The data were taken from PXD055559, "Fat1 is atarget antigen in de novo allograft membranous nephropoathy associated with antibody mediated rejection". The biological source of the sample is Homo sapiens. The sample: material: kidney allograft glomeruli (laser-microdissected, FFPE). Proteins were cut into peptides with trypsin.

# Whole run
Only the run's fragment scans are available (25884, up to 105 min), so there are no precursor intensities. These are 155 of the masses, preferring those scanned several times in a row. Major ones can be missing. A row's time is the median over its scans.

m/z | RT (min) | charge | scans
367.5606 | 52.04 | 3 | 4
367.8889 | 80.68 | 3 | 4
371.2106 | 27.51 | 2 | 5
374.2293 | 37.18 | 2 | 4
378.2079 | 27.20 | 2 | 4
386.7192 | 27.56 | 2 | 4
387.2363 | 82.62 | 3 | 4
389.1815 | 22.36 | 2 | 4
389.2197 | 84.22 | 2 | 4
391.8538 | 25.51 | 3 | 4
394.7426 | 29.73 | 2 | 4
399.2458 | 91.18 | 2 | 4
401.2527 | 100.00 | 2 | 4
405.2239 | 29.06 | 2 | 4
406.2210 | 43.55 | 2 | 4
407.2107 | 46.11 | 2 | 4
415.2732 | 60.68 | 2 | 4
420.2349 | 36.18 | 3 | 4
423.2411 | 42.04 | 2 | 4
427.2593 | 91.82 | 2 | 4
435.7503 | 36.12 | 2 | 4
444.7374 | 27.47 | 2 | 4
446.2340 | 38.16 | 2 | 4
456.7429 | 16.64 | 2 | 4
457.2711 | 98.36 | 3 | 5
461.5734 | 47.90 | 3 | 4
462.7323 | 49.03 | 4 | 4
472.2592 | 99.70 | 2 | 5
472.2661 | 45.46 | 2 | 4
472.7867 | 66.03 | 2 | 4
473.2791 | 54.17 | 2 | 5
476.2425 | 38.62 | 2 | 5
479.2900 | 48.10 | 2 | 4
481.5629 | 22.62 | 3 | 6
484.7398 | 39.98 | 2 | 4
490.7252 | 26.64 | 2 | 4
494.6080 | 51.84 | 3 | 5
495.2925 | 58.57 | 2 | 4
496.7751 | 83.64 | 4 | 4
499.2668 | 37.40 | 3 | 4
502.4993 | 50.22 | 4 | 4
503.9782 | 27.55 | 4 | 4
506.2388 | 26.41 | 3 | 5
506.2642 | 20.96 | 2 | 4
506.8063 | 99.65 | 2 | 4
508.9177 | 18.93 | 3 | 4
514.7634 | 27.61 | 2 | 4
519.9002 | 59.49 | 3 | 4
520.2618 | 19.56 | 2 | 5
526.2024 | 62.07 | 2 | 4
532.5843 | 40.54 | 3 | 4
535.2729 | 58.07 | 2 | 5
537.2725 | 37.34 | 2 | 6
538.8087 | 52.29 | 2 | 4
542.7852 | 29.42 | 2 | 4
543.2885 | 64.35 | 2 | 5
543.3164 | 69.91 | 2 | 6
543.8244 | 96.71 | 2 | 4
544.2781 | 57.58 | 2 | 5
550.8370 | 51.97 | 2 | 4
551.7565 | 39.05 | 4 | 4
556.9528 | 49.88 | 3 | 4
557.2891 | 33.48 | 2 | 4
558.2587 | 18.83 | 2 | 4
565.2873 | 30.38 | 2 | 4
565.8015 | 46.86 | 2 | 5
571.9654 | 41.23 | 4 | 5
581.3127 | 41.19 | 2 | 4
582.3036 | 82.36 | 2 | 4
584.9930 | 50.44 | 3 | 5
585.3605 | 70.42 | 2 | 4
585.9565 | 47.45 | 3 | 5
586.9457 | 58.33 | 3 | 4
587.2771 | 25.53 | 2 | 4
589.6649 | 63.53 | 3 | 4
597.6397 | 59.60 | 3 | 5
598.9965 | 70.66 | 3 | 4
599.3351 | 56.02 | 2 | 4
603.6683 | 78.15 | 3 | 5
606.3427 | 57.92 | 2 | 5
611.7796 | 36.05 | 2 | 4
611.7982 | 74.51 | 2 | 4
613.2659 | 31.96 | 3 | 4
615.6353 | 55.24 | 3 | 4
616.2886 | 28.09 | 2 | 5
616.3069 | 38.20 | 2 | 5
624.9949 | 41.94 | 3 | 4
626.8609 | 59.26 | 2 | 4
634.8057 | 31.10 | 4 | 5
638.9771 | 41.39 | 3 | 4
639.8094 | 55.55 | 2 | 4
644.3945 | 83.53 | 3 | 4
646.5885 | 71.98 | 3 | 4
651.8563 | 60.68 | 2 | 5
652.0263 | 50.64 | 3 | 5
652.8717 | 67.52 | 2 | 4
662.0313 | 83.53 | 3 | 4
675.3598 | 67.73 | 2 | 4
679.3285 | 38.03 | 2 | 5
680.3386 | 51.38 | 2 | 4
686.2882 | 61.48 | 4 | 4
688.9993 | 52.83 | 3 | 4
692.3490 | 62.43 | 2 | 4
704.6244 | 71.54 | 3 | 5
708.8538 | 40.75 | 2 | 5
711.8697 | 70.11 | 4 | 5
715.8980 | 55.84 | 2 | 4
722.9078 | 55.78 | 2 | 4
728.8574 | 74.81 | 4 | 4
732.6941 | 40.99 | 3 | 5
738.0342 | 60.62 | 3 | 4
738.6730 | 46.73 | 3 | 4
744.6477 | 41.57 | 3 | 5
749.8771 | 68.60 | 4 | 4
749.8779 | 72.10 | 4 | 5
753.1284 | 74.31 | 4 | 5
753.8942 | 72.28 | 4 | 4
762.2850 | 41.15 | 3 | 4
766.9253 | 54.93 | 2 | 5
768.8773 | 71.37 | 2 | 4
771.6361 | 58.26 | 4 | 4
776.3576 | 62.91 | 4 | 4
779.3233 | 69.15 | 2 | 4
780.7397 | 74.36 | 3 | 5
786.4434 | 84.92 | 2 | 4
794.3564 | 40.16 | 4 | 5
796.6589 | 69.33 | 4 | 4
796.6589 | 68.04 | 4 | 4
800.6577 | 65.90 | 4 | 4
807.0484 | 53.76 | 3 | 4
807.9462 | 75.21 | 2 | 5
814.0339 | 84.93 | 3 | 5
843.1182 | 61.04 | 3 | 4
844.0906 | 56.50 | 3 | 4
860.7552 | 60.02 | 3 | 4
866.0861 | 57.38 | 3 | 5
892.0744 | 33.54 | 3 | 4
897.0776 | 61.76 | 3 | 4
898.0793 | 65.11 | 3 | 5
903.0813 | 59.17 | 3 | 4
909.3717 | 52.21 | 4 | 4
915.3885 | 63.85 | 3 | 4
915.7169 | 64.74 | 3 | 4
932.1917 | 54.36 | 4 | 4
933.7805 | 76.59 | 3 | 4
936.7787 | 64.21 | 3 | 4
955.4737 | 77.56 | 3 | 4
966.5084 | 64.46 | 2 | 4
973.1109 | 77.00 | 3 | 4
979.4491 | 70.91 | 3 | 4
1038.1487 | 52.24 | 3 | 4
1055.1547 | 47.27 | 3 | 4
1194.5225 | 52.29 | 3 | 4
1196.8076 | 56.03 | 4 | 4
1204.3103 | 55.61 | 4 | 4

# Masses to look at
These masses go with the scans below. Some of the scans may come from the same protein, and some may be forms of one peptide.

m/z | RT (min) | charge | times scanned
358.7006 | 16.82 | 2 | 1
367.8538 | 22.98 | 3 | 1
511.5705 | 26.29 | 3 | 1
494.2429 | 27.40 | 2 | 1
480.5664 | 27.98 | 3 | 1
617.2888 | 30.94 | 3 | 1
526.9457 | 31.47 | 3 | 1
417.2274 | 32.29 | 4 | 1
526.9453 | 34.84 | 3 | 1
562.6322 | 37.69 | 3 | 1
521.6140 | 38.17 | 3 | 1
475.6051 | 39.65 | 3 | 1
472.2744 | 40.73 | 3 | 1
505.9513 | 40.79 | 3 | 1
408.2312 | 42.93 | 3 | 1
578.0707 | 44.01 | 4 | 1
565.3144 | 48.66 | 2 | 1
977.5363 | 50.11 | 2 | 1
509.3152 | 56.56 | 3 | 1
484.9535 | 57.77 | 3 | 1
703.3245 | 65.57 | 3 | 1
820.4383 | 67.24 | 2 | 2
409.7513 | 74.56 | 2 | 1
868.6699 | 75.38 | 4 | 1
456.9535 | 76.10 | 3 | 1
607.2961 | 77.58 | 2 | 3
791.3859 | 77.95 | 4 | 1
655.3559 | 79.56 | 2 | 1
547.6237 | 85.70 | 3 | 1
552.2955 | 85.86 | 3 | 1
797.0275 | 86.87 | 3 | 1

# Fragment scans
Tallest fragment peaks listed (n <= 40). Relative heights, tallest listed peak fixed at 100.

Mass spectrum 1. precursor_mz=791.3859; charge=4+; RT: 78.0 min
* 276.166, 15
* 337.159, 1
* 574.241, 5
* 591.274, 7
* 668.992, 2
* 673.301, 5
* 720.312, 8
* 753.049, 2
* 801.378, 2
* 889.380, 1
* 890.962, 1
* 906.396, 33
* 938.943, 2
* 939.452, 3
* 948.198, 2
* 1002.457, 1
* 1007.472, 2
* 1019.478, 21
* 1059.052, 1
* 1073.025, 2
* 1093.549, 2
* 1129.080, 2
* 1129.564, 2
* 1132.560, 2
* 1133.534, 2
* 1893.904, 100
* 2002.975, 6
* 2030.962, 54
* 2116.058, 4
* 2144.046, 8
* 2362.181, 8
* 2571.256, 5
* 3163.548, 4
Proposed peptide: RC(cam)EQVQPGYFRPFLDHLIWEAEDTR
Posterior probability: 90%
Source protein: Laminin subunit beta-2 (LAMB2, P55268)
Annotation: y2 (276.166), y5 (591.274), y6 (720.312), y7 (906.396), y8 (1019.478), y9 (1132.560), y19 (2362.181), b4 (574.241), b5 (673.301), b5(2+) (337.159), b6 (801.378), b15 (1893.904), b16 (2030.962), b17 (2144.046), b18(2+) (1129.080), b18(3+) (753.049), y7-NH3 (889.380), y8-NH3 (1002.457), y21-H2O (2571.256), b15-NH3(2+) (938.943), b16-NH3(2+) (1007.472), a16 (2002.975), a17 (2116.058), b15-NH3(2+)+i (939.452)

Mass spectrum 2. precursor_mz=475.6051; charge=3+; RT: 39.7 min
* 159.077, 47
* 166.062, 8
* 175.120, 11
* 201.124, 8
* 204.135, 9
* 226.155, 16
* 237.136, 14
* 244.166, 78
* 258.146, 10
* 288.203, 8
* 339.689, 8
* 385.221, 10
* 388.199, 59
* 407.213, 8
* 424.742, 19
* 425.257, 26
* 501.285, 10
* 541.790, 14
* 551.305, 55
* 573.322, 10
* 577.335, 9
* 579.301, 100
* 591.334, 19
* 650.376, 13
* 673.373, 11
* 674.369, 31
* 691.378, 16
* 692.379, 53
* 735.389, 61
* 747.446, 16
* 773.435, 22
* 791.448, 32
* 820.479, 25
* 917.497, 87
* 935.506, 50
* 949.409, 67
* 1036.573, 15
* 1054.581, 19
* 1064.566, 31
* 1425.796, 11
Proposed peptide: no confident match

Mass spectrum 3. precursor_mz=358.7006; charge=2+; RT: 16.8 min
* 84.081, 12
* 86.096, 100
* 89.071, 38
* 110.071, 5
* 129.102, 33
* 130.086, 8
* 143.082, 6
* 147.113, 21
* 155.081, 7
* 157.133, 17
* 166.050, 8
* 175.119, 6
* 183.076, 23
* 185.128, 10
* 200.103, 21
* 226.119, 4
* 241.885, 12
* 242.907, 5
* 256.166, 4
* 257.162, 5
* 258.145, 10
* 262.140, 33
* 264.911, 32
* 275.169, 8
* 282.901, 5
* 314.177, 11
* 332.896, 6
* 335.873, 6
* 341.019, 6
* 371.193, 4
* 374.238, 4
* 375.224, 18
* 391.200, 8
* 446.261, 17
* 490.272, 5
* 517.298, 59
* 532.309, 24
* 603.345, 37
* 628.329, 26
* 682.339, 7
Proposed peptide: AQAALDK
Posterior probability: 99%
Source protein: Laminin subunit beta-2 (LAMB2, P55268)
Annotation: y1 (147.113), y2 (262.140), y3 (375.224), y4 (446.261), y5 (517.298), b2 (200.103), y1-H2O (129.102), y1-NH3 (130.086), y6-NH3 (628.329), y6-H2O(2+) (314.177), b2-NH3 (183.076), internal AA (143.082), internal AL-CO (157.133), internal AL (185.128), internal AAL (256.166), internal AALD (371.193), imm. K-NH3 (84.081), imm. L/I (86.096)

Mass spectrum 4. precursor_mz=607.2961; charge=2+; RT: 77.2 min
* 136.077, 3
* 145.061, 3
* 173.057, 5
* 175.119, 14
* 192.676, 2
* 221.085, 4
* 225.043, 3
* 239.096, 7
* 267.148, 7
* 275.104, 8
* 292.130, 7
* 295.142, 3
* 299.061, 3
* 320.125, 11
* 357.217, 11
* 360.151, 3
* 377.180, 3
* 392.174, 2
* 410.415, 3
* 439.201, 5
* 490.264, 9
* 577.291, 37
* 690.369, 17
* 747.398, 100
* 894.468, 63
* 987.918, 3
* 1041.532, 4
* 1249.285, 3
Proposed peptide: DGFFGLSISDR
Posterior probability: 99%
Source protein: Laminin subunit beta-2 (LAMB2, P55268)
Annotation: y1 (175.119), y3 (377.180), y4 (490.264), y5 (577.291), y6 (690.369), y7 (747.398), y8 (894.468), y9 (1041.532), b2 (173.057), b3 (320.125), y3-NH3 (360.151), a2 (145.061), a3 (292.130), internal FF-CO (267.148), internal FF (295.142)

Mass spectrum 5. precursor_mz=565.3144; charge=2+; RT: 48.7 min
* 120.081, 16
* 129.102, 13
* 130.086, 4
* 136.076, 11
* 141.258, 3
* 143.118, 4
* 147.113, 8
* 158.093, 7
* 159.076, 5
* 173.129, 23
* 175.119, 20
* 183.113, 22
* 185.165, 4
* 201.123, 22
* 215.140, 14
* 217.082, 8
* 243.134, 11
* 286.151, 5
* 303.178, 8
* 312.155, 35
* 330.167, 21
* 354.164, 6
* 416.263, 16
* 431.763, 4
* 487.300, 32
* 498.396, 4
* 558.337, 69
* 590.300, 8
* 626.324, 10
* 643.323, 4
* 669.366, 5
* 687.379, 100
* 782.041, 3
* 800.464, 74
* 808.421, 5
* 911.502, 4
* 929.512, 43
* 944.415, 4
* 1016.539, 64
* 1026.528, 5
Proposed peptide: LSELEAALQR
Posterior probability: 99%
Source protein: Keratin, type II cytoskeletal 8 (KRT8, P05787) (or a close relative)
Annotation: y1 (175.119), y2 (303.178), y3 (416.263), y4 (487.300), y5 (558.337), y6 (687.379), y7 (800.464), y8 (929.512), y9 (1016.539), b2 (201.123), b3 (330.167), b6 (643.323), y1-NH3 (158.093), y2-NH3 (286.151), y6-H2O (669.366), y8-H2O (911.502), b2-H2O (183.113), b3-H2O (312.155), a2 (173.129), internal EL-CO (215.140), internal SE (217.082), internal EL (243.134)

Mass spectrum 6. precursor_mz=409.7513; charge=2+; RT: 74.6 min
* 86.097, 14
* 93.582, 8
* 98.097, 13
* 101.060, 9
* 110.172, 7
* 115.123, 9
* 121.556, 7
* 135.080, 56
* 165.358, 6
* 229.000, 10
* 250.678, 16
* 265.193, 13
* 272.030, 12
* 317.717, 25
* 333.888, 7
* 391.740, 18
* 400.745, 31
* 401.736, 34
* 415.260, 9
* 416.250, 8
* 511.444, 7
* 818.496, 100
Proposed peptide: not identified

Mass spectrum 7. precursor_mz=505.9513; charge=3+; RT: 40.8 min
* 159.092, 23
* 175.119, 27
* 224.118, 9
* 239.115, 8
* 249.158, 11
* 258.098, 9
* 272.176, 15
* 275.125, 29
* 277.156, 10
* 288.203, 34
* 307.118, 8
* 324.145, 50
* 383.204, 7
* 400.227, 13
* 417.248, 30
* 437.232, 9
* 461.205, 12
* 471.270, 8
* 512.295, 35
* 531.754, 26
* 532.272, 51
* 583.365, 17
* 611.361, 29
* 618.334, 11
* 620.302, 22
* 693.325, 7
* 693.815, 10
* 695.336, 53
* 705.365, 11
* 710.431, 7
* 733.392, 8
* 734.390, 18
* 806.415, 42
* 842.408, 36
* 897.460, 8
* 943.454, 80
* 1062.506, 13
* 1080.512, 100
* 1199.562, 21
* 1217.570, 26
Proposed peptide: RIQNVVTSFAPQR
Posterior probability: 99%
Source protein: Laminin subunit beta-2 (LAMB2, P55268)
Annotation: y1 (175.119), y3 (400.227), y4 (471.270), y5 (618.334), y6 (705.365), y7 (806.415), b4 (512.295), b5 (611.361), b6 (710.431), y3-NH3 (383.204), a5 (583.365)

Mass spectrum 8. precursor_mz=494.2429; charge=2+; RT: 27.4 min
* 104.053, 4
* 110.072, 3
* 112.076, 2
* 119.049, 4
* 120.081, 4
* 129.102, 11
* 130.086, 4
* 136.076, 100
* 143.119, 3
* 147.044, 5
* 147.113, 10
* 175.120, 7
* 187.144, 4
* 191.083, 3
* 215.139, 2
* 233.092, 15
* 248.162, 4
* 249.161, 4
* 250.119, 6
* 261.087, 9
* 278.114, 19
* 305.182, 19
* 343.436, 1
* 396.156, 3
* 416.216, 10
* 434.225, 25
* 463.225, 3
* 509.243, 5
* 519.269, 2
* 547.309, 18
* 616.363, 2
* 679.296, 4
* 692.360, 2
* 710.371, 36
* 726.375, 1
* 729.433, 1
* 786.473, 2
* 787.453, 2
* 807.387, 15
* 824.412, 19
Proposed peptide: YNYIEGTK
Posterior probability: 99%
Source protein: Cytosolic non-specific dipeptidase (CNDP2, Q96KP4)
Annotation: y1 (147.113), y2 (248.162), y3 (305.182), y4 (434.225), y5 (547.309), y6 (710.371), y7 (824.412), b2 (278.114), y1-H2O (129.102), y1-NH3 (130.086), y4-H2O (416.216), y6-H2O (692.360), y7-NH3 (807.387), b2-NH3 (261.087), a2 (250.119), imm. Y (136.076)

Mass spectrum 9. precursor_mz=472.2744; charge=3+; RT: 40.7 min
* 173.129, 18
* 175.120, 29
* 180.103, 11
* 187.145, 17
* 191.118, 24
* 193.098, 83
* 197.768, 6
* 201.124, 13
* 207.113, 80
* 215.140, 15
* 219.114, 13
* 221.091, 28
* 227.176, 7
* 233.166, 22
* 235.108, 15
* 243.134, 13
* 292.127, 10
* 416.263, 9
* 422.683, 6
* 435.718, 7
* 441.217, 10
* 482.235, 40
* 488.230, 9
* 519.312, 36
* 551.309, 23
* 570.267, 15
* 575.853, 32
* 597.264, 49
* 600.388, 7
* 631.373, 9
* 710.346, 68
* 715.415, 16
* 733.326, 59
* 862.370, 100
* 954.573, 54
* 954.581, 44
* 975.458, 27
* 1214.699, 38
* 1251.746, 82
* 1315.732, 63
Proposed peptide: VTIM(ox)PK(me)DIQLAR
Posterior probability: 85%
Source protein: Histone H3.3 (H3-3A, P84243) (or a close relative)
Annotation: y1 (175.120), y5 (600.388), y6 (715.415), y8 (954.573), y9(2+) (551.309), y10 (1214.699), y11 (1315.732), b2 (201.124), y9-CH4SO(2+) (519.312), y11-CH4SO (1251.746), a2 (173.129)

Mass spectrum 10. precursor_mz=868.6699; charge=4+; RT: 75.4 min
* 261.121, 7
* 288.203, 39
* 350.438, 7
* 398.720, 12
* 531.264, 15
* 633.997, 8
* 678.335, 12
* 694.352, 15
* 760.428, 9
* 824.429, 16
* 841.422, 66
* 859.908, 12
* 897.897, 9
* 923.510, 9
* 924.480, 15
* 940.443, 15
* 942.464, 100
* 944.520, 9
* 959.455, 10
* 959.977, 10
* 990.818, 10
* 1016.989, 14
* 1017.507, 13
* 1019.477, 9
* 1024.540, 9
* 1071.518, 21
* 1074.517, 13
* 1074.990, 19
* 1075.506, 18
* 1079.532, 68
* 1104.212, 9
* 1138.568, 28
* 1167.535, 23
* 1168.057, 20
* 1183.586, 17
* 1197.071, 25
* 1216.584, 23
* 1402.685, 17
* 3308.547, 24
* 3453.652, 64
Proposed peptide: unassigned

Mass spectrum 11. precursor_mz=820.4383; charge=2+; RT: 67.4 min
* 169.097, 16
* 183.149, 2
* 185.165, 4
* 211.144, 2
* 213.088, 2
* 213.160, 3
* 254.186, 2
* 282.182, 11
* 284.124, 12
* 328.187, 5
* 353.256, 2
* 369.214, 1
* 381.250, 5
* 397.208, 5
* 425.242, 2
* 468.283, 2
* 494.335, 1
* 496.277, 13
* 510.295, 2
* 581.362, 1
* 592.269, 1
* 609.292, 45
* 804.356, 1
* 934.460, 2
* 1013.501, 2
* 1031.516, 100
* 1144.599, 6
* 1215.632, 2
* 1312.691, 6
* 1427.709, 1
Proposed peptide: VLDPAIPIPDPYSSR
Posterior probability: 99%
Source protein: Laminin subunit beta-2 (LAMB2, P55268)
Annotation: y5 (609.292), y8 (934.460), y9 (1031.516), y10 (1144.599), y11 (1215.632), y12 (1312.691), y13 (1427.709), b2 (213.160), b3 (328.187), b4 (425.242), b5 (496.277), y5-NH3 (592.269), y7-NH3 (804.356), y9-H2O (1013.501), a2 (185.165), a5 (468.283), internal PA (169.097), internal IP-CO (183.149), internal IP (211.144), internal DP (213.088), internal PAI (282.182), internal DPA (284.124), internal LDPA (397.208)

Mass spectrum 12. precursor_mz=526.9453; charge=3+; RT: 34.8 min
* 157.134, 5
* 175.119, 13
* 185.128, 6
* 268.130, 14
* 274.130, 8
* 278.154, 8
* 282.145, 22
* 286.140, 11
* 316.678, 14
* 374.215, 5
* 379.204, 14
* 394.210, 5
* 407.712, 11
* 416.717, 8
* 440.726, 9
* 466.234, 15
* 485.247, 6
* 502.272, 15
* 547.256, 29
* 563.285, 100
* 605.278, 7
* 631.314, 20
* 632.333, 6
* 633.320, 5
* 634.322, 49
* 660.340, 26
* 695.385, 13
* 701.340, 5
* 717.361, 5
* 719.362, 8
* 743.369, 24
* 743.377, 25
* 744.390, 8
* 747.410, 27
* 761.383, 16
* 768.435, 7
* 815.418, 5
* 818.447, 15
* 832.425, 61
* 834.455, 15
Proposed peptide: M(ox)QK(me)EITALAPSTMK
Posterior probability: 70%
Other possibilities: M(ox)QKE(me)ITALAPSTMK (15%)
Source protein: Actin, cytoplasmic 2 (ACTG1, P63261) (or a close relative)
Annotation for the leading candidate: y2 (278.154), y3 (379.204), y4 (466.234), y5 (563.285), y5(2+) (282.145), y6 (634.322), y7 (747.410), y8 (818.447), b4 (547.256), b4(2+) (274.130), b5 (660.340), b6 (761.383), b7 (832.425), b7(2+) (416.717), b6-H2O (743.377), b7-H2O(2+) (407.712), internal AL-CO (157.134), internal AL (185.128), internal PST-H2O (268.130), internal PST (286.140)

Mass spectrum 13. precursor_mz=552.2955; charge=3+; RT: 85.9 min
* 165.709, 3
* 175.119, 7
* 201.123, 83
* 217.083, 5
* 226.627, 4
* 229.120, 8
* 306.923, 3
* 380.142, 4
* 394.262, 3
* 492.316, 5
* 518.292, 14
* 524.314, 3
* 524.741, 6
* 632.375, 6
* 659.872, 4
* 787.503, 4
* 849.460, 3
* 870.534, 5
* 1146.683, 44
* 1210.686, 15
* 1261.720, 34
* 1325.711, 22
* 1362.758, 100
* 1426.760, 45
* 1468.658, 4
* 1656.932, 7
Proposed peptide: DLTDYLM(ox)K(me2)ILTER
Posterior probability: 90%
Source protein: Actin, cytoplasmic 2 (ACTG1, P63261) (or a close relative)
Annotation: y1 (175.119), y4 (518.292), y6 (787.503), y8(2+) (524.314), y9 (1210.686), y10 (1325.711), y11 (1426.760), b2 (229.120), y7-CH4SO (870.534), y8-CH4SO(2+) (492.316), y9-CH4SO (1146.683), y10-CH4SO (1261.720), y11-CH4SO (1362.758), a2 (201.123), internal TD (217.083), internal TDY (380.142)

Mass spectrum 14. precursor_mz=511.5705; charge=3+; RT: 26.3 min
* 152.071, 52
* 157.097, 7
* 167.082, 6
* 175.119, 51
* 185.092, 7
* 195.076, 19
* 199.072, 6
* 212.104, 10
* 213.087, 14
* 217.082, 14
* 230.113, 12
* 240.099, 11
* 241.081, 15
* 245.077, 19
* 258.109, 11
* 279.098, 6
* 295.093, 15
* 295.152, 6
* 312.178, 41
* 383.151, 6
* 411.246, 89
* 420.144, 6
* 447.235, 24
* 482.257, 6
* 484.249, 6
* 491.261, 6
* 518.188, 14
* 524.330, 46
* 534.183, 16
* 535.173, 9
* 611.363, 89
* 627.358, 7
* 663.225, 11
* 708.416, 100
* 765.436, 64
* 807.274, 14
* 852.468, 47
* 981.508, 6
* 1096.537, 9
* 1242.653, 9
Proposed peptide: unknown

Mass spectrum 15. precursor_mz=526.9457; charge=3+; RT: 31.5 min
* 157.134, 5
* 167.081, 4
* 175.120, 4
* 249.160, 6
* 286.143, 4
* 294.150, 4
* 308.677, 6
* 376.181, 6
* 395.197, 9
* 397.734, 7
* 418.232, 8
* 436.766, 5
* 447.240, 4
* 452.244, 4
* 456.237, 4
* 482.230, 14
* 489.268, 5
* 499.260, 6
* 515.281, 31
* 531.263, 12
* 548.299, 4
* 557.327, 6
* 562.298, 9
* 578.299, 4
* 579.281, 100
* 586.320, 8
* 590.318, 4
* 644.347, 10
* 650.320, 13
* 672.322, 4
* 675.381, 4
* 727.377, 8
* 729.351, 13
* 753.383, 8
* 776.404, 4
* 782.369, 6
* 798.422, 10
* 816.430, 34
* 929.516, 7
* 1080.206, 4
Proposed peptide: MQK(me)EITALAPSTM(ox)K
Posterior probability: 70%
Other possibilities: MQKE(me)ITALAPSTM(ox)K (15%)
Source protein: Actin, cytoplasmic 2 (ACTG1, P63261) (or a close relative)
Annotation for the leading candidate: y2 (294.150), y3 (395.197), y4 (482.230), y5 (579.281), y6 (650.320), b4 (531.263), b5 (644.347), b7 (816.430), b8 (929.516), y4-CH4SO (418.232), y5-CH4SO (515.281), y6-CH4SO (586.320), b6-H2O (727.377), b7-H2O (798.422), internal PST (286.143)

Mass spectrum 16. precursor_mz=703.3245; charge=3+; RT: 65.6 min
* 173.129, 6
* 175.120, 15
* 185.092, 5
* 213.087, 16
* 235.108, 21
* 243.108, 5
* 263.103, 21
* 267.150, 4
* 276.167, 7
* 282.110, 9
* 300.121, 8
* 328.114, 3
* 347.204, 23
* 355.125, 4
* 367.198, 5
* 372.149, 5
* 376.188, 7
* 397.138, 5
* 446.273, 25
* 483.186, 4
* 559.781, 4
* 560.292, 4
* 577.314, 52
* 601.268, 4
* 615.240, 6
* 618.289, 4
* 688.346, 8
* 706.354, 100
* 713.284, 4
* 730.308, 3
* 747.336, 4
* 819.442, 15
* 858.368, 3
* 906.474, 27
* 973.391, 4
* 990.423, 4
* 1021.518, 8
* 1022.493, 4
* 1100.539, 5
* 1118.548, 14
Proposed peptide: DFLNQEGADPDSIEMVATR
Posterior probability: 99%
Source protein: Laminin subunit beta-2 (LAMB2, P55268)
Annotation: y1 (175.120), y2 (276.167), y3 (347.204), y4 (446.273), y5 (577.314), y6 (706.354), y7 (819.442), y8 (906.474), y10 (1118.548), y10(2+) (559.781), b2 (263.103), b3 (376.188), b5 (618.289), b6 (747.336), b9 (990.423), y5-NH3 (560.292), y6-H2O (688.346), y10-H2O (1100.539), b5-NH3 (601.268), b6-NH3 (730.308), b8-NH3 (858.368), b9-NH3 (973.391), a2 (235.108), internal DP-CO (185.092), internal DP (213.087), internal NQ (243.108), internal PDS-H2O (282.110), internal PDS (300.121), internal DPD (328.114), internal NQE (372.149)

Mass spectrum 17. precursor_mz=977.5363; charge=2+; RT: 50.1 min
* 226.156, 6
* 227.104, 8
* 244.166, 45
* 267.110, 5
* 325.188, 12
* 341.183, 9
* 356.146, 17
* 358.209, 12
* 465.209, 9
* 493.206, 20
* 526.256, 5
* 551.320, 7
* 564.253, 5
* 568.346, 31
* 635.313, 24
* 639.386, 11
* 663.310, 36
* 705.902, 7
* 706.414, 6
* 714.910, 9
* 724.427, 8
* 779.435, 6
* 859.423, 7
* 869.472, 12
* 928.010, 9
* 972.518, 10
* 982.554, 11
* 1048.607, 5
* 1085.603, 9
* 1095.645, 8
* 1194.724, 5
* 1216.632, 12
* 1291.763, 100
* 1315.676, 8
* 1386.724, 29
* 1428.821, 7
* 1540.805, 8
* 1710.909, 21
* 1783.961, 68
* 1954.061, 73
Proposed peptide: VAPEEHPVLLTEAPLNPK
Posterior probability: 99%
Source protein: Actin, cytoplasmic 2 (ACTG1, P63261) (or a close relative)
Annotation: y2 (244.166), y3 (358.209), y5 (568.346), y6 (639.386), y8 (869.472), y9 (982.554), y10 (1095.645), y11 (1194.724), y12 (1291.763), y13 (1428.821), y13(2+) (714.910), y14(2+) (779.435), y16 (1783.961), y17(2+) (928.010), b5 (526.256), b6 (663.310), b8 (859.423), b9 (972.518), b10 (1085.603), b12 (1315.676), b13 (1386.724), b16 (1710.909), y2-H2O (226.156), y3-NH3 (341.183), y5-NH3 (551.320), y13-H2O(2+) (705.902), a6 (635.313), p (1954.061), internal PE (227.104), internal EH (267.110), internal PLN (325.188), internal PEE (356.146), internal PEEH (493.206)

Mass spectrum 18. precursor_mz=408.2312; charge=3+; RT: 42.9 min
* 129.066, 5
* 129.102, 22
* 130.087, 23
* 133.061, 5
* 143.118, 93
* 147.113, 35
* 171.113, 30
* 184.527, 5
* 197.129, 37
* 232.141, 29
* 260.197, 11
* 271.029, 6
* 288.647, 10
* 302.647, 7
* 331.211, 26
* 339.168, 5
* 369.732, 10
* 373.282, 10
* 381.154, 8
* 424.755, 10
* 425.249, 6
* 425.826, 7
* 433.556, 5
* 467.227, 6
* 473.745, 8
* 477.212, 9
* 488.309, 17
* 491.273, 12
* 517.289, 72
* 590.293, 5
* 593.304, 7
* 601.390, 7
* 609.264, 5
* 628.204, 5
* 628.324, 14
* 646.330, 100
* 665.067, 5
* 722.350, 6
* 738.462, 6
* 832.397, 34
Proposed peptide: QLDQHLDLLK
Posterior probability: 99%
Source protein: Laminin subunit beta-2 (LAMB2, P55268)
Annotation: y1 (147.113), y2 (260.197), y3 (373.282), y4 (488.309), y5 (601.390), y6(2+) (369.732), y8(2+) (491.273), y1-H2O (129.102), y1-NH3 (130.087), y7-H2O(2+) (424.755), y7-NH3(2+) (425.249), b3-H2O (339.168), b4-H2O (467.227), b5-H2O(2+) (302.647), b7-H2O (832.397), internal DQH (381.154)

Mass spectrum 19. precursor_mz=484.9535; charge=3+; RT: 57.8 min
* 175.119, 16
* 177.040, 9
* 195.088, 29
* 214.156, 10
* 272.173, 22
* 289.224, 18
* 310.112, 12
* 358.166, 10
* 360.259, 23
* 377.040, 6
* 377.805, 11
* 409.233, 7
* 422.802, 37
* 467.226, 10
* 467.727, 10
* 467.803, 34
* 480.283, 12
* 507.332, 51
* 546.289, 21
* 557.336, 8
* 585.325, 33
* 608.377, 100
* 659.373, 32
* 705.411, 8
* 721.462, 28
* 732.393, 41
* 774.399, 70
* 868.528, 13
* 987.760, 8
Proposed peptide: KVEDLFLTFAK(me)K
Posterior probability: 80%
Other possibilities: KVEDLFLTFAKK(me) (10%)
Source protein: Spectrin alpha chain, non-erythrocytic 1 (SPTAN1, Q13813)
Annotation for the leading candidate: y2 (289.224), y3 (360.259), y4 (507.332), y5 (608.377), y6 (721.462), y7 (868.528), y10(3+) (409.233), b5 (585.325), b6 (732.393), internal AK(me) (214.156)

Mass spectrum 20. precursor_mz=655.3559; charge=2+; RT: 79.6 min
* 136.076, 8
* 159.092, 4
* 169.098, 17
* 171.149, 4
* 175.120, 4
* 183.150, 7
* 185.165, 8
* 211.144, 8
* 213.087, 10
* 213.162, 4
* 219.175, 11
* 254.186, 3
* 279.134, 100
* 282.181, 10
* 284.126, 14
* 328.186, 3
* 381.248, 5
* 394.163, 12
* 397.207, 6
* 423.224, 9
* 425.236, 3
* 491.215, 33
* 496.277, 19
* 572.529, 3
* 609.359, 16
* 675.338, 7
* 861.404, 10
Compared with scan 11, this peptide measures about 330.16 Da lighter. Shared peaks include scan 11's b2, b3, b4 and b5. Moved by the same mass: that scan's y5 to 279.134 (y2 here).
Proposed peptide: VLDPAIPIPDPY
Posterior probability: 99%
Source protein: Laminin subunit beta-2 (LAMB2, P55268)
Annotation: y2 (279.134), y3 (394.163), y4 (491.215), b2 (213.162), b3 (328.186), b4 (425.236), b5 (496.277), b6 (609.359), a2 (185.165), internal PA (169.098), internal IP-CO (183.150), internal IP (211.144), internal DP (213.087), internal PAI (282.181), internal DPA (284.126), internal LDPA (397.207), internal PIPD (423.224), imm. Y (136.076)

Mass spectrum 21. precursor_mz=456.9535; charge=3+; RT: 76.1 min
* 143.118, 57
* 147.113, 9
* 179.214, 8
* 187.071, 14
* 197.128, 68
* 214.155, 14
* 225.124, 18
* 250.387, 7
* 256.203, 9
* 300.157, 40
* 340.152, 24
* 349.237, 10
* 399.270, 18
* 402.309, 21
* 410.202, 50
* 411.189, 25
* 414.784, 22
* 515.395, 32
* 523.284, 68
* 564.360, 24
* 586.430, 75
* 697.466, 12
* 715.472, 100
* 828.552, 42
Proposed peptide: QLDALLEALK(me)LK
Posterior probability: 60%
Other possibilities: QLDALLEALKLK(me) (25%)
Source protein: Laminin subunit beta-2 (LAMB2, P55268)
Annotation for the leading candidate: y1 (147.113), y3 (402.309), y4 (515.395), y5 (586.430), y6 (715.472), y7 (828.552), y7(2+) (414.784), y10(2+) (564.360), y6-H2O (697.466), y6-H2O(2+) (349.237), b2-NH3 (225.124), b3-NH3 (340.152), b4-H2O (410.202), b4-NH3 (411.189), b5-H2O (523.284), a2 (214.155), internal DA (187.071), internal LK(me) (256.203), internal LDA (300.157)

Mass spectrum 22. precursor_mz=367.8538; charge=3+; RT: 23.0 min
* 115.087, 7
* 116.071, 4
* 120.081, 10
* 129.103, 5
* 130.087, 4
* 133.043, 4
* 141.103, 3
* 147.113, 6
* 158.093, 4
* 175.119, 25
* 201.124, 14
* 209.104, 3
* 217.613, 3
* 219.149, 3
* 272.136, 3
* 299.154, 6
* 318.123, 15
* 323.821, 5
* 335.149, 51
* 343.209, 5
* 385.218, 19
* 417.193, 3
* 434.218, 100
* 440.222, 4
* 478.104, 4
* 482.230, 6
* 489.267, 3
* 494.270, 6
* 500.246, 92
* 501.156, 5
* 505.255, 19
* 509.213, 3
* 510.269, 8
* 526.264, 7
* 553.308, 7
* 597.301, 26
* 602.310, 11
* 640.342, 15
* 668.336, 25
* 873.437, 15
Proposed peptide: DLRDPAVC(cam)R
Posterior probability: 99%
Source protein: Laminin subunit beta-2 (LAMB2, P55268)
Annotation: y1 (175.119), y2 (335.149), y3 (434.218), y3(2+) (217.613), y4 (505.255), y5 (602.310), y7 (873.437), b3 (385.218), b4 (500.246), b5 (597.301), b5(2+) (299.154), b6 (668.336), y1-NH3 (158.093), y2-NH3 (318.123), y3-NH3 (417.193), a2 (201.124), a6 (640.342), internal RD (272.136), internal RDPA (440.222), imm. C(cam) (133.043)

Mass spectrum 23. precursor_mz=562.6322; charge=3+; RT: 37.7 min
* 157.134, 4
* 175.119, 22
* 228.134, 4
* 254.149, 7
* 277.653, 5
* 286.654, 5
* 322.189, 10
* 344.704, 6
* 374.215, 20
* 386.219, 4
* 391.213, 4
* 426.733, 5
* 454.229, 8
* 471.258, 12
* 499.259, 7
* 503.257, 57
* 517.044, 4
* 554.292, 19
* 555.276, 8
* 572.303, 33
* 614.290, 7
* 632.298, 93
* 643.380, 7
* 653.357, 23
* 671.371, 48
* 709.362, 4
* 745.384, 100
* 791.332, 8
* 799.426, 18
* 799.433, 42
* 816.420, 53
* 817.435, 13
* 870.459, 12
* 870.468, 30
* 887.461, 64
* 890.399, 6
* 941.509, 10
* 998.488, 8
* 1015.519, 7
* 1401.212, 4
Proposed peptide: QK(me)AETVQAALEEAQR
Posterior probability: 85%
Source protein: Laminin subunit beta-2 (LAMB2, P55268)
Annotation: y1 (175.119), y3 (374.215), y4 (503.257), y5 (632.298), y6 (745.384), y7 (816.420), y8 (887.461), y9 (1015.519), b4 (471.258), b5 (572.303), b5(2+) (286.654), b6 (671.371), b7 (799.433), b8 (870.468), b9 (941.509), y5-H2O (614.290), y9-NH3 (998.488), y9-H2O(2+) (499.259), b2-NH3 (254.149), b4-NH3 (454.229), b5-H2O (554.292), b5-NH3 (555.276), b5-H2O(2+) (277.653), b6-H2O (653.357), b7-H2O(2+) (391.213), b8-H2O(2+) (426.733), a6 (643.380), internal VQ (228.134)

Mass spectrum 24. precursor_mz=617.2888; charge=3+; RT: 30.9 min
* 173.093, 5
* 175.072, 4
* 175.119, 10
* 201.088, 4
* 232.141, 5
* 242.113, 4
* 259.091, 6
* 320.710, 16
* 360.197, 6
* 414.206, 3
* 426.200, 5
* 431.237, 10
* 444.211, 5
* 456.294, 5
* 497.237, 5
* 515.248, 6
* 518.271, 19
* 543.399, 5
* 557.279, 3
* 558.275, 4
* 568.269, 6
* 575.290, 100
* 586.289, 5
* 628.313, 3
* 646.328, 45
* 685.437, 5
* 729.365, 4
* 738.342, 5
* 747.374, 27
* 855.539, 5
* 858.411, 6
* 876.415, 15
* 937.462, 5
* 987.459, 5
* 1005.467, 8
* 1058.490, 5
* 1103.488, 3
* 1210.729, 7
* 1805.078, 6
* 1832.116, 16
Proposed peptide: AGN(deam)SLAASTAEETAGSAQGR
Posterior probability: 90%
Source protein: Laminin subunit beta-2 (LAMB2, P55268)
Annotation: y1 (175.119), y2 (232.141), y3 (360.197), y4 (431.237), y5 (518.271), y6 (575.290), y7 (646.328), y8 (747.374), y9 (876.415), y10 (1005.467), b5 (444.211), b6 (515.248), b7 (586.289), b12 (1103.488), y4-NH3 (414.206), y6-H2O (557.279), y7-H2O (628.313), y8-H2O (729.365), y9-H2O (858.411), y10-H2O (987.459), y11-H2O (1058.490), b5-H2O (426.200), b6-H2O (497.237), b7-H2O (568.269), internal TA (173.093), internal AE (201.088)

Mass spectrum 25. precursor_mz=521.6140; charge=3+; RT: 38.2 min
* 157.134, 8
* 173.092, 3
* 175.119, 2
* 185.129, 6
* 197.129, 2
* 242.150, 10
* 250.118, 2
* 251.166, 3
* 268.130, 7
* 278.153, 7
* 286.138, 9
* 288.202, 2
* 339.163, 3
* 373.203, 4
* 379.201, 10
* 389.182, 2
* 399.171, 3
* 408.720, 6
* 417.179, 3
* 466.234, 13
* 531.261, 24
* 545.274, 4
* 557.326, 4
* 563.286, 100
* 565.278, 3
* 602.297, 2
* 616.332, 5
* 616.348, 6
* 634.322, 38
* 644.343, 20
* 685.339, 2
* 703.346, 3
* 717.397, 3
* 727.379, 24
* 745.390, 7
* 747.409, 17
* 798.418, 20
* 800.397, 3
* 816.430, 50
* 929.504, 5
Proposed peptide: MQK(me)EITALAPSTMK
Posterior probability: 70%
Other possibilities: MQKE(me)ITALAPSTMK (15%)
Source protein: Actin, cytoplasmic 2 (ACTG1, P63261) (or a close relative)
Annotation for the leading candidate: y2 (278.153), y3 (379.201), y4 (466.234), y5 (563.286), y6 (634.322), y7 (747.409), b4 (531.261), b5 (644.343), b6 (745.390), b6(2+) (373.203), b7 (816.430), b7(2+) (408.720), b8 (929.504), y5-H2O (545.274), b6-H2O (727.379), b7-H2O (798.418), a5 (616.348), a6 (717.397), internal AL-CO (157.134), internal TA (173.092), internal AL (185.129), internal PST-H2O (268.130), internal PST (286.138), internal PSTM (417.179)

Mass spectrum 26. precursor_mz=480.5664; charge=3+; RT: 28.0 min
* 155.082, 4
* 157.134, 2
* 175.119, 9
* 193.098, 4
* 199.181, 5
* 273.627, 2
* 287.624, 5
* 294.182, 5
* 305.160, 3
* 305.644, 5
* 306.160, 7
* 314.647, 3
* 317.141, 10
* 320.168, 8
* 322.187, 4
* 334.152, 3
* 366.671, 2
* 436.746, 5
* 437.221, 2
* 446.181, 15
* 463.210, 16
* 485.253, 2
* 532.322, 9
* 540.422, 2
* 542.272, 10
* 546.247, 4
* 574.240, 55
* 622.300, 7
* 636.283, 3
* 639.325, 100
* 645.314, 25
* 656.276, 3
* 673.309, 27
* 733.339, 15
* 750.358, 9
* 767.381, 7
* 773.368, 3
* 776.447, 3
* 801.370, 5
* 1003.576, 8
Against scan 1, this peptide measures about 1722.84 Da lighter. Shared peaks include scan 1's b4, b5 and b6.
Proposed peptide: RC(cam)EQVQPGYFR
Posterior probability: 99%
Source protein: Laminin subunit beta-2 (LAMB2, P55268)
Annotation: y1 (175.119), y2 (322.187), y3 (485.253), y4 (542.272), y5 (639.325), y5(2+) (320.168), y6 (767.381), b2 (317.141), b3 (446.181), b4 (574.240), b4(2+) (287.624), b5 (673.309), b6 (801.370), y2-NH3 (305.160), y5-NH3 (622.300), y6-NH3 (750.358), b5-NH3 (656.276), a4 (546.247), a5 (645.314), a6 (773.368), internal PG (155.082)

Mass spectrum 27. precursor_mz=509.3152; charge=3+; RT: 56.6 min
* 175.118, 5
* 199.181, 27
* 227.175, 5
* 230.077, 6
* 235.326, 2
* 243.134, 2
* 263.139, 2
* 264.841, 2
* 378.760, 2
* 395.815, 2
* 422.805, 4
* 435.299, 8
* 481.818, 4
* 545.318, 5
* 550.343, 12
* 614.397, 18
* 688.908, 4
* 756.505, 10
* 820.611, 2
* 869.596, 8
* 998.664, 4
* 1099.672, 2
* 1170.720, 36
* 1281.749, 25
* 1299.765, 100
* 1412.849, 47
Proposed peptide: LLEATELK(ac)GIKLR
Posterior probability: 55%
Other possibilities: LLEATELKGIK(ac)LR (30%)
Source protein: Spectrin alpha chain, non-erythrocytic 1 (SPTAN1, Q13813)
Annotation for the leading candidate: y1 (175.118), y6 (756.505), y6(2+) (378.760), y7 (869.596), y7(2+) (435.299), y9 (1099.672), y9(2+) (550.343), y10 (1170.720), y11 (1299.765), y12 (1412.849), b2 (227.175), y11-H2O (1281.749), a2 (199.181), internal LE (243.134)

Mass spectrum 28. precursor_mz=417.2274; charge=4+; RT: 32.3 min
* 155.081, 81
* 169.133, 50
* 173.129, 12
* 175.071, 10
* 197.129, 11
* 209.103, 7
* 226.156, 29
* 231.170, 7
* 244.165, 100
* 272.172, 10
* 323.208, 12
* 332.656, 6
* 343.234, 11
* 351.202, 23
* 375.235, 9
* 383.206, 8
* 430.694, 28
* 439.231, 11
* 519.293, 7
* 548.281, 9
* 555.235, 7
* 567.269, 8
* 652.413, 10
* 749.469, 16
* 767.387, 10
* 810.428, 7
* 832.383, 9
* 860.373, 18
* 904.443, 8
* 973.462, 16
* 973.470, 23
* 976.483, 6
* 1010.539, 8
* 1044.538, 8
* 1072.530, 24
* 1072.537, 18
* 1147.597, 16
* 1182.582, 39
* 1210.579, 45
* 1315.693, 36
Proposed peptide: PGPVPAHSLC(cam)GHLVPK
Posterior probability: 99%
Source protein: Laminin subunit beta-2 (LAMB2, P55268)
Annotation: y2 (244.165), y3 (343.234), y7 (810.428), y9 (1010.539), y10 (1147.597), y10(3+) (383.206), y12 (1315.693), y12(3+) (439.231), b2 (155.081), b4 (351.202), b6 (519.293), b12 (1210.579), y2-H2O (226.156), a4 (323.208), a12 (1182.582), internal PV-CO (169.133), internal PV (197.129), internal AH (209.103)

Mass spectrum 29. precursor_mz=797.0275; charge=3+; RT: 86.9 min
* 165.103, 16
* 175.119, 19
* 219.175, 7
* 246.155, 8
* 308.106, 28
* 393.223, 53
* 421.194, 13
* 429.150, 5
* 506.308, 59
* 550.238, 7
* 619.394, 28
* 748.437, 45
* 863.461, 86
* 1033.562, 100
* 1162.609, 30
Proposed peptide: FC(cam)LEGMEESGSEGLDELIFAR
Posterior probability: 99%
Source protein: Cytosolic non-specific dipeptidase (CNDP2, Q96KP4)
Annotation: y1 (175.119), y2 (246.155), y3 (393.223), y4 (506.308), y5 (619.394), y6 (748.437), y7 (863.461), y9 (1033.562), y10 (1162.609), b2 (308.106), b3 (421.194), b4 (550.238)

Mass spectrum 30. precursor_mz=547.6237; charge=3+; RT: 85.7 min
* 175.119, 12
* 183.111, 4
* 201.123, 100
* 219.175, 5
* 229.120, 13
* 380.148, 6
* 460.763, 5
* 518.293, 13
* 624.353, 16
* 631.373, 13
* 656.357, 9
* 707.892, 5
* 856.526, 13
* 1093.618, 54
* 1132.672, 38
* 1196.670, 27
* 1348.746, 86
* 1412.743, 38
Compared with scan 13, this peptide measures about 14.02 Da lighter. Recurring here: scan 13's b2, y1 and y4. Moved by the same mass: that scan's y9 to 1196.670, y11 to 1412.743.
Proposed peptide: DLTDYLM(ox)K(me)ILTER
Posterior probability: 90%
Source protein: Actin, cytoplasmic 2 (ACTG1, P63261) (or a close relative)
Annotation: y1 (175.119), y4 (518.293), y5 (631.373), y7(2+) (460.763), y9 (1196.670), y10(2+) (656.357), y11 (1412.743), b2 (229.120), y7-CH4SO (856.526), y9-CH4SO (1132.672), y10-CH4SO(2+) (624.353), y11-CH4SO (1348.746), a2 (201.123), internal TDY (380.148)

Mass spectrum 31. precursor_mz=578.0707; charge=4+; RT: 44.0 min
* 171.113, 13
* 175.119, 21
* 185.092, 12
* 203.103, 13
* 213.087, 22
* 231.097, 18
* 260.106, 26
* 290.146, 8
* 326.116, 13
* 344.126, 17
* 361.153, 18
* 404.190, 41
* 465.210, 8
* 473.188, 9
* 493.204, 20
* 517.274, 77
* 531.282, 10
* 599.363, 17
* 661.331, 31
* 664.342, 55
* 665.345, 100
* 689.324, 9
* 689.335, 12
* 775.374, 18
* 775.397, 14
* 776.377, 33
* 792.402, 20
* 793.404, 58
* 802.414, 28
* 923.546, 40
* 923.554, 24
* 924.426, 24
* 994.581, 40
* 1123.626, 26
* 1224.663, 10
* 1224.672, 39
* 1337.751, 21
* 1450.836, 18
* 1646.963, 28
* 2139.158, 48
Against scan 17, this peptide measures about 355.20 Da heavier. Moved by the same mass: that scan's y2 to 599.363 (y5 here), y5 to 923.546 (y8 here), y6 to 994.581 (y9 here), y8 to 1224.672 (y11 here), y9 to 1337.751 (y12 here).
Proposed peptide: VAPEEHPVLLTEAPLNPK(me)ANR
Posterior probability: 85%
Source protein: Actin, cytoplasmic 2 (ACTG1, P63261) (or a close relative)
Annotation: y1 (175.119), y5 (599.363), y8 (923.546), y9 (994.581), y10 (1123.626), y11 (1224.672), y12 (1337.751), y13 (1450.836), y15 (1646.963), y19 (2139.158), b2 (171.113), internal PEEH (493.204), internal PEEHPV (689.324)

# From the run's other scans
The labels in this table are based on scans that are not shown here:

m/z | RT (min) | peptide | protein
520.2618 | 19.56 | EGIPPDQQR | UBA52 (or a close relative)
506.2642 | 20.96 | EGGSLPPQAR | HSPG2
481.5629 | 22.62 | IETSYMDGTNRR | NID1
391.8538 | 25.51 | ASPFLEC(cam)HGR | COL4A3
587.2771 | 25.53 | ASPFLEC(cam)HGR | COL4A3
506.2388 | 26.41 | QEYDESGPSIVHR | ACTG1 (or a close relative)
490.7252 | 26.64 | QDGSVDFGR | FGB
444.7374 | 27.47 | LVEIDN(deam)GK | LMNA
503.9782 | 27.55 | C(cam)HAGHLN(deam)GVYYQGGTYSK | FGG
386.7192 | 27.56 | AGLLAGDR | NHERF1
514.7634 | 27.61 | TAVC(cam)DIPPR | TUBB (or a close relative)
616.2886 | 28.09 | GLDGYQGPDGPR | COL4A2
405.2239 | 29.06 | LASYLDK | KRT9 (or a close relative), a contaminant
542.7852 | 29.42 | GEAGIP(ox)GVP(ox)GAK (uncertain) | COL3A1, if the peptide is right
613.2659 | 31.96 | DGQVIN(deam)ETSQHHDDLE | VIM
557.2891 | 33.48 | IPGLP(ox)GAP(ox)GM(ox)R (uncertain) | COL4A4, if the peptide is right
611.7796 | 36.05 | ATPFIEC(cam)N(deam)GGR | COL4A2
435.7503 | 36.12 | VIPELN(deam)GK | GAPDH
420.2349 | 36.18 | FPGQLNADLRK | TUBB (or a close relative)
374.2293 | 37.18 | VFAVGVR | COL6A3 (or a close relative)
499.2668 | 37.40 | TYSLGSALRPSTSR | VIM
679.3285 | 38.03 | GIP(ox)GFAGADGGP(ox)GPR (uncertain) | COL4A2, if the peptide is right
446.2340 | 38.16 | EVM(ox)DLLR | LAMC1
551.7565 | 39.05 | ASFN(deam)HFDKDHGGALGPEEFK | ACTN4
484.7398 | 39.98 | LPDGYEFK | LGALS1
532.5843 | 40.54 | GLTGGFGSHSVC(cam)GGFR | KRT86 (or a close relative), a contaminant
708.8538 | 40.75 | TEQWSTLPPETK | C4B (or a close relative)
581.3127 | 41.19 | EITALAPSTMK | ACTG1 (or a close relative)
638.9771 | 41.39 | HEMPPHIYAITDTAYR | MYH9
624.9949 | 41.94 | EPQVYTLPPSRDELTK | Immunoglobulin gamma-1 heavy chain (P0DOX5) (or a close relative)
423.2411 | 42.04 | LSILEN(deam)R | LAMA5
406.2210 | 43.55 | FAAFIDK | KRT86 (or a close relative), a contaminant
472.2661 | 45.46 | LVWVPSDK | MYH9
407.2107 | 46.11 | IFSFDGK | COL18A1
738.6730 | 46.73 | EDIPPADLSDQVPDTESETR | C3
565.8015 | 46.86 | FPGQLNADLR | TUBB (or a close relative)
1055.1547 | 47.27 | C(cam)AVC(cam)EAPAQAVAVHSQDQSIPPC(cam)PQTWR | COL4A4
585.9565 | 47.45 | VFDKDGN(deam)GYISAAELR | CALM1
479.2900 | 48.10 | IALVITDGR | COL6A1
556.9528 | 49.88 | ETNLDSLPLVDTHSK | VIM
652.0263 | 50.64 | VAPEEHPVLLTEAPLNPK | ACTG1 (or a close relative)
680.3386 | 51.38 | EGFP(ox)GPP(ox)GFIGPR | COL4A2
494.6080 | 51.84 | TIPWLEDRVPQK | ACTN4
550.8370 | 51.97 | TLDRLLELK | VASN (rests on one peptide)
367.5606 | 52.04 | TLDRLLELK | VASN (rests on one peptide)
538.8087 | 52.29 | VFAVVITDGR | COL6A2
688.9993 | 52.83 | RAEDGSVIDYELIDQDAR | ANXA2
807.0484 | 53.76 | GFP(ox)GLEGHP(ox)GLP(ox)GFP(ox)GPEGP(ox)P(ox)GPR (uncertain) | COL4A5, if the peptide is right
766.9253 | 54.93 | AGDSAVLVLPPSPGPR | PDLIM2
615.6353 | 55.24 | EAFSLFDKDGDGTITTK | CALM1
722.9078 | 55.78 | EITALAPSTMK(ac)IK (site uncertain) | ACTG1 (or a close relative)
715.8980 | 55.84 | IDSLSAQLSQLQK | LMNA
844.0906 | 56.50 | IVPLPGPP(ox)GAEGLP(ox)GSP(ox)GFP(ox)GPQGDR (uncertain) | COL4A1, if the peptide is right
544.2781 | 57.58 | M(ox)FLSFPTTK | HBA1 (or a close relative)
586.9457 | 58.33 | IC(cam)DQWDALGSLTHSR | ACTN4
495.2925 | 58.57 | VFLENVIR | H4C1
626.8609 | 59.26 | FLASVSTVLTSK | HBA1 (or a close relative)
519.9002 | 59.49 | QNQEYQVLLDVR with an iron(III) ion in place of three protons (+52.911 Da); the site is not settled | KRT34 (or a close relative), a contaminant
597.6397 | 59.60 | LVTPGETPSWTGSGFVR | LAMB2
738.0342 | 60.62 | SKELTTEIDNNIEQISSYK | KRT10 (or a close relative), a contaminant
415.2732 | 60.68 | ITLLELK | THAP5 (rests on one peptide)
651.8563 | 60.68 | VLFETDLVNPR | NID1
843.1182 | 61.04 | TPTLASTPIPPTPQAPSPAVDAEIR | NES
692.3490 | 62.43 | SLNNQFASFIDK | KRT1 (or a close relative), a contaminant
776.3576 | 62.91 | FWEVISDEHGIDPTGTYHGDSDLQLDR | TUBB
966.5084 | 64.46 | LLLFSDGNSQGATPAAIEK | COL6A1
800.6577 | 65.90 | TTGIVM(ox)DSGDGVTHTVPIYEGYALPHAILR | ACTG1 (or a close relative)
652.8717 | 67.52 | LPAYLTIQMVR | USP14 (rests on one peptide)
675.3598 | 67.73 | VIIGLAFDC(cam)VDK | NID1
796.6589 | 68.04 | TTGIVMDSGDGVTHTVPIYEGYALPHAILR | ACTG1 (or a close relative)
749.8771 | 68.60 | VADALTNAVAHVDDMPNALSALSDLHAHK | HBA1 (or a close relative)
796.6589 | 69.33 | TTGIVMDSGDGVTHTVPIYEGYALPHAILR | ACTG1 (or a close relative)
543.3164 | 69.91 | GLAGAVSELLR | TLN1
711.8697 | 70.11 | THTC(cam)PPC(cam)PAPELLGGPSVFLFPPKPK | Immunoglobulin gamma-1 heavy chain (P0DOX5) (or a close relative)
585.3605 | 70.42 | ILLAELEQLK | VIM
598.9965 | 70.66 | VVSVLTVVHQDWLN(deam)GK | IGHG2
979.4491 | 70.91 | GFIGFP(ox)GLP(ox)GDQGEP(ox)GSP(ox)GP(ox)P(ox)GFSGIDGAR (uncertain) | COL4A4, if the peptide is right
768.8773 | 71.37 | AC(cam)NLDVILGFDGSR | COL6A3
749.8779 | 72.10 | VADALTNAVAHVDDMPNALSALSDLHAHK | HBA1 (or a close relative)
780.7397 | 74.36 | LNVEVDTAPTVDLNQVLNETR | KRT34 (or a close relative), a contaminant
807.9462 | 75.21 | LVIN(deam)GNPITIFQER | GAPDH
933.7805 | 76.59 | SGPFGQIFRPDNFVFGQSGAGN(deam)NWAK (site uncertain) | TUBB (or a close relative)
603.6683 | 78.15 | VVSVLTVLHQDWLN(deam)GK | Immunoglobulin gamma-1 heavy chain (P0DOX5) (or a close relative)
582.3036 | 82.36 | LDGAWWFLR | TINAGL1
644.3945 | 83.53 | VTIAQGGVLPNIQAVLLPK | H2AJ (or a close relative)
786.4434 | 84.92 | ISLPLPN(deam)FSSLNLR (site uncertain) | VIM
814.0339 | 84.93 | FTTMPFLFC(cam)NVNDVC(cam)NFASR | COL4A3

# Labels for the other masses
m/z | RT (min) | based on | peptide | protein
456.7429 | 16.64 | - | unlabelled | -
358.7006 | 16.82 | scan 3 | AQAALDK | LAMB2
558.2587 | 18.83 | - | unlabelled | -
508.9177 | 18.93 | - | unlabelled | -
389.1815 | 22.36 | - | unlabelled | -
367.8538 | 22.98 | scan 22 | DLRDPAVC(cam)R | LAMB2
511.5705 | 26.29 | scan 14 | unlabelled | -
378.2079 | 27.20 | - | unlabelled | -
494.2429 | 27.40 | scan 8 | YNYIEGTK | CNDP2
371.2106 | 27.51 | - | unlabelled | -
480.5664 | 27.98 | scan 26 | RC(cam)EQVQPGYFR | LAMB2
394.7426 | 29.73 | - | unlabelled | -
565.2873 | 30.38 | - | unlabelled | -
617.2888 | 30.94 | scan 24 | AGN(deam)SLAASTAEETAGSAQGR | LAMB2
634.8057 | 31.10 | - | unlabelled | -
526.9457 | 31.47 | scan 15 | MQK(me)EITALAPSTM(ox)K (site uncertain) | ACTG1 (or a close relative)
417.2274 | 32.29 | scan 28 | PGPVPAHSLC(cam)GHLVPK | LAMB2
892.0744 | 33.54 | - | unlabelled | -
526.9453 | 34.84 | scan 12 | M(ox)QK(me)EITALAPSTMK (site uncertain) | ACTG1 (or a close relative)
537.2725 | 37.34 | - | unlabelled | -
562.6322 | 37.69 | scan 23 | QK(me)AETVQAALEEAQR | LAMB2
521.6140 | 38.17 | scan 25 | MQK(me)EITALAPSTMK (site uncertain) | ACTG1 (or a close relative)
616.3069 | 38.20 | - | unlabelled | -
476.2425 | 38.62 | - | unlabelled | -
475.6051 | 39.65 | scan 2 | unlabelled | -
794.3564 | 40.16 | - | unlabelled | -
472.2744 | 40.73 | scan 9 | VTIM(ox)PK(me)DIQLAR | H3-3A (or a close relative)
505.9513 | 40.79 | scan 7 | RIQNVVTSFAPQR | LAMB2
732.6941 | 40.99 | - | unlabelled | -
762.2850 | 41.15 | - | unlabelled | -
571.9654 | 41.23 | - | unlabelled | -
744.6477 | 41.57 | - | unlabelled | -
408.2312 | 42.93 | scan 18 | QLDQHLDLLK | LAMB2
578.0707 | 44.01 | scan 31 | VAPEEHPVLLTEAPLNPK(me)ANR | ACTG1 (or a close relative)
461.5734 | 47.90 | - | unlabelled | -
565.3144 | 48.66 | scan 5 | LSELEAALQR | KRT8 (or a close relative)
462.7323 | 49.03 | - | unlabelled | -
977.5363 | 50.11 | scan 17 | VAPEEHPVLLTEAPLNPK | ACTG1 (or a close relative)
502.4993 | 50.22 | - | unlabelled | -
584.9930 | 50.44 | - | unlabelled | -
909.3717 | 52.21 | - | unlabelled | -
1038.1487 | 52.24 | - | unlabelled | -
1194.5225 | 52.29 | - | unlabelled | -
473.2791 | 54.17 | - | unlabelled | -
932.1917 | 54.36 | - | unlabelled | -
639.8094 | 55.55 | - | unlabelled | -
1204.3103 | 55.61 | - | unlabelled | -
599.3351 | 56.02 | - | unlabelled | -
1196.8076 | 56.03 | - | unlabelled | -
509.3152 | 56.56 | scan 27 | LLEATELK(ac)GIKLR (site uncertain) | SPTAN1
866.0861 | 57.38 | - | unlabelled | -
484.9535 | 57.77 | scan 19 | KVEDLFLTFAK(me)K (site uncertain) | SPTAN1
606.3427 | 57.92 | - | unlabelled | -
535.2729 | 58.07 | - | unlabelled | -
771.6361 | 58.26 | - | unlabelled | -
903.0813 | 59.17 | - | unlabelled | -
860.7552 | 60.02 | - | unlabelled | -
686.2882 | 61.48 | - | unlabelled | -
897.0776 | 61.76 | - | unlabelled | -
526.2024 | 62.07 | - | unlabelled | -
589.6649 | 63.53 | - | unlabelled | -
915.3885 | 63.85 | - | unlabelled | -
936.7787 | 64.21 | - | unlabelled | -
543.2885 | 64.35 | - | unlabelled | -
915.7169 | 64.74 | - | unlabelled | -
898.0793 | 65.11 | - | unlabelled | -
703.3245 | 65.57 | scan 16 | DFLNQEGADPDSIEMVATR | LAMB2
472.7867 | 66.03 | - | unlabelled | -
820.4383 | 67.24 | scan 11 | VLDPAIPIPDPYSSR | LAMB2
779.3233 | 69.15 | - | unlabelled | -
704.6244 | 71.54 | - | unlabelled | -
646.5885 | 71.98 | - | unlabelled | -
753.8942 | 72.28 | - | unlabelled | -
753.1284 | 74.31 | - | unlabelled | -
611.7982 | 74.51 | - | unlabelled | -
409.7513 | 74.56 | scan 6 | unlabelled | -
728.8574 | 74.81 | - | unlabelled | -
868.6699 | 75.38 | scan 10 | unlabelled | -
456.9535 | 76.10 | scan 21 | QLDALLEALK(me)LK (site uncertain) | LAMB2
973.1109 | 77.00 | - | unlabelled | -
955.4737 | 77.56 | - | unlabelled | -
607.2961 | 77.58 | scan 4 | DGFFGLSISDR | LAMB2
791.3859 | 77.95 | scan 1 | RC(cam)EQVQPGYFRPFLDHLIWEAEDTR | LAMB2
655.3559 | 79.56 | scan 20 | VLDPAIPIPDPY | LAMB2
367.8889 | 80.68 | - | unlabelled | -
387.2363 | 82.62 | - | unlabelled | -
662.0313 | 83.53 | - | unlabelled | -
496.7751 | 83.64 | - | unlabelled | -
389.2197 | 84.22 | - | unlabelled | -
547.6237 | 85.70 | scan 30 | DLTDYLM(ox)K(me)ILTER | ACTG1 (or a close relative)
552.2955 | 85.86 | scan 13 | DLTDYLM(ox)K(me2)ILTER | ACTG1 (or a close relative)
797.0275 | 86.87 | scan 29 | FC(cam)LEGMEESGSEGLDELIFAR | CNDP2
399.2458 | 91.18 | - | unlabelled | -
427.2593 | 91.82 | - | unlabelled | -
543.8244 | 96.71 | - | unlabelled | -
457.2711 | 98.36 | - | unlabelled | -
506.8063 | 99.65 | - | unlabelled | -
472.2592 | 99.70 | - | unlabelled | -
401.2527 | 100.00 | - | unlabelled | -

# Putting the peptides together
- Scans 1, 3, 4, 7, 11, 16, 18, 20, 21, 22, 23, 24, 26 and 28: 14 peptides of Laminin subunit beta-2 (LAMB2, P55268). These scans cover residues 107-119, 221-235, 400-408, 454-464, 551-575, 645-660, 1313-1322, 1491-1497, 1521-1539, 1602-1616, 1662-1673 and 1675-1694 of its 1798 residues.
- Scans 8 and 29: 2 peptides of Cytosolic non-specific dipeptidase (CNDP2, Q96KP4). These scans cover residues 160-180 and 454-461 of its 475 residues.
- Scans 12, 13, 15, 17, 25, 30 and 31: 4 peptides of Actin, cytoplasmic 2 (ACTG1, P63261). These scans cover residues 96-116, 184-196 and 313-326 of its 375 residues. Each could also come from a close relative.
- Scans 19 and 27: 2 peptides of Spectrin alpha chain, non-erythrocytic 1 (SPTAN1, Q13813). These scans cover residues 663-675 and 2088-2099 of its 2472 residues.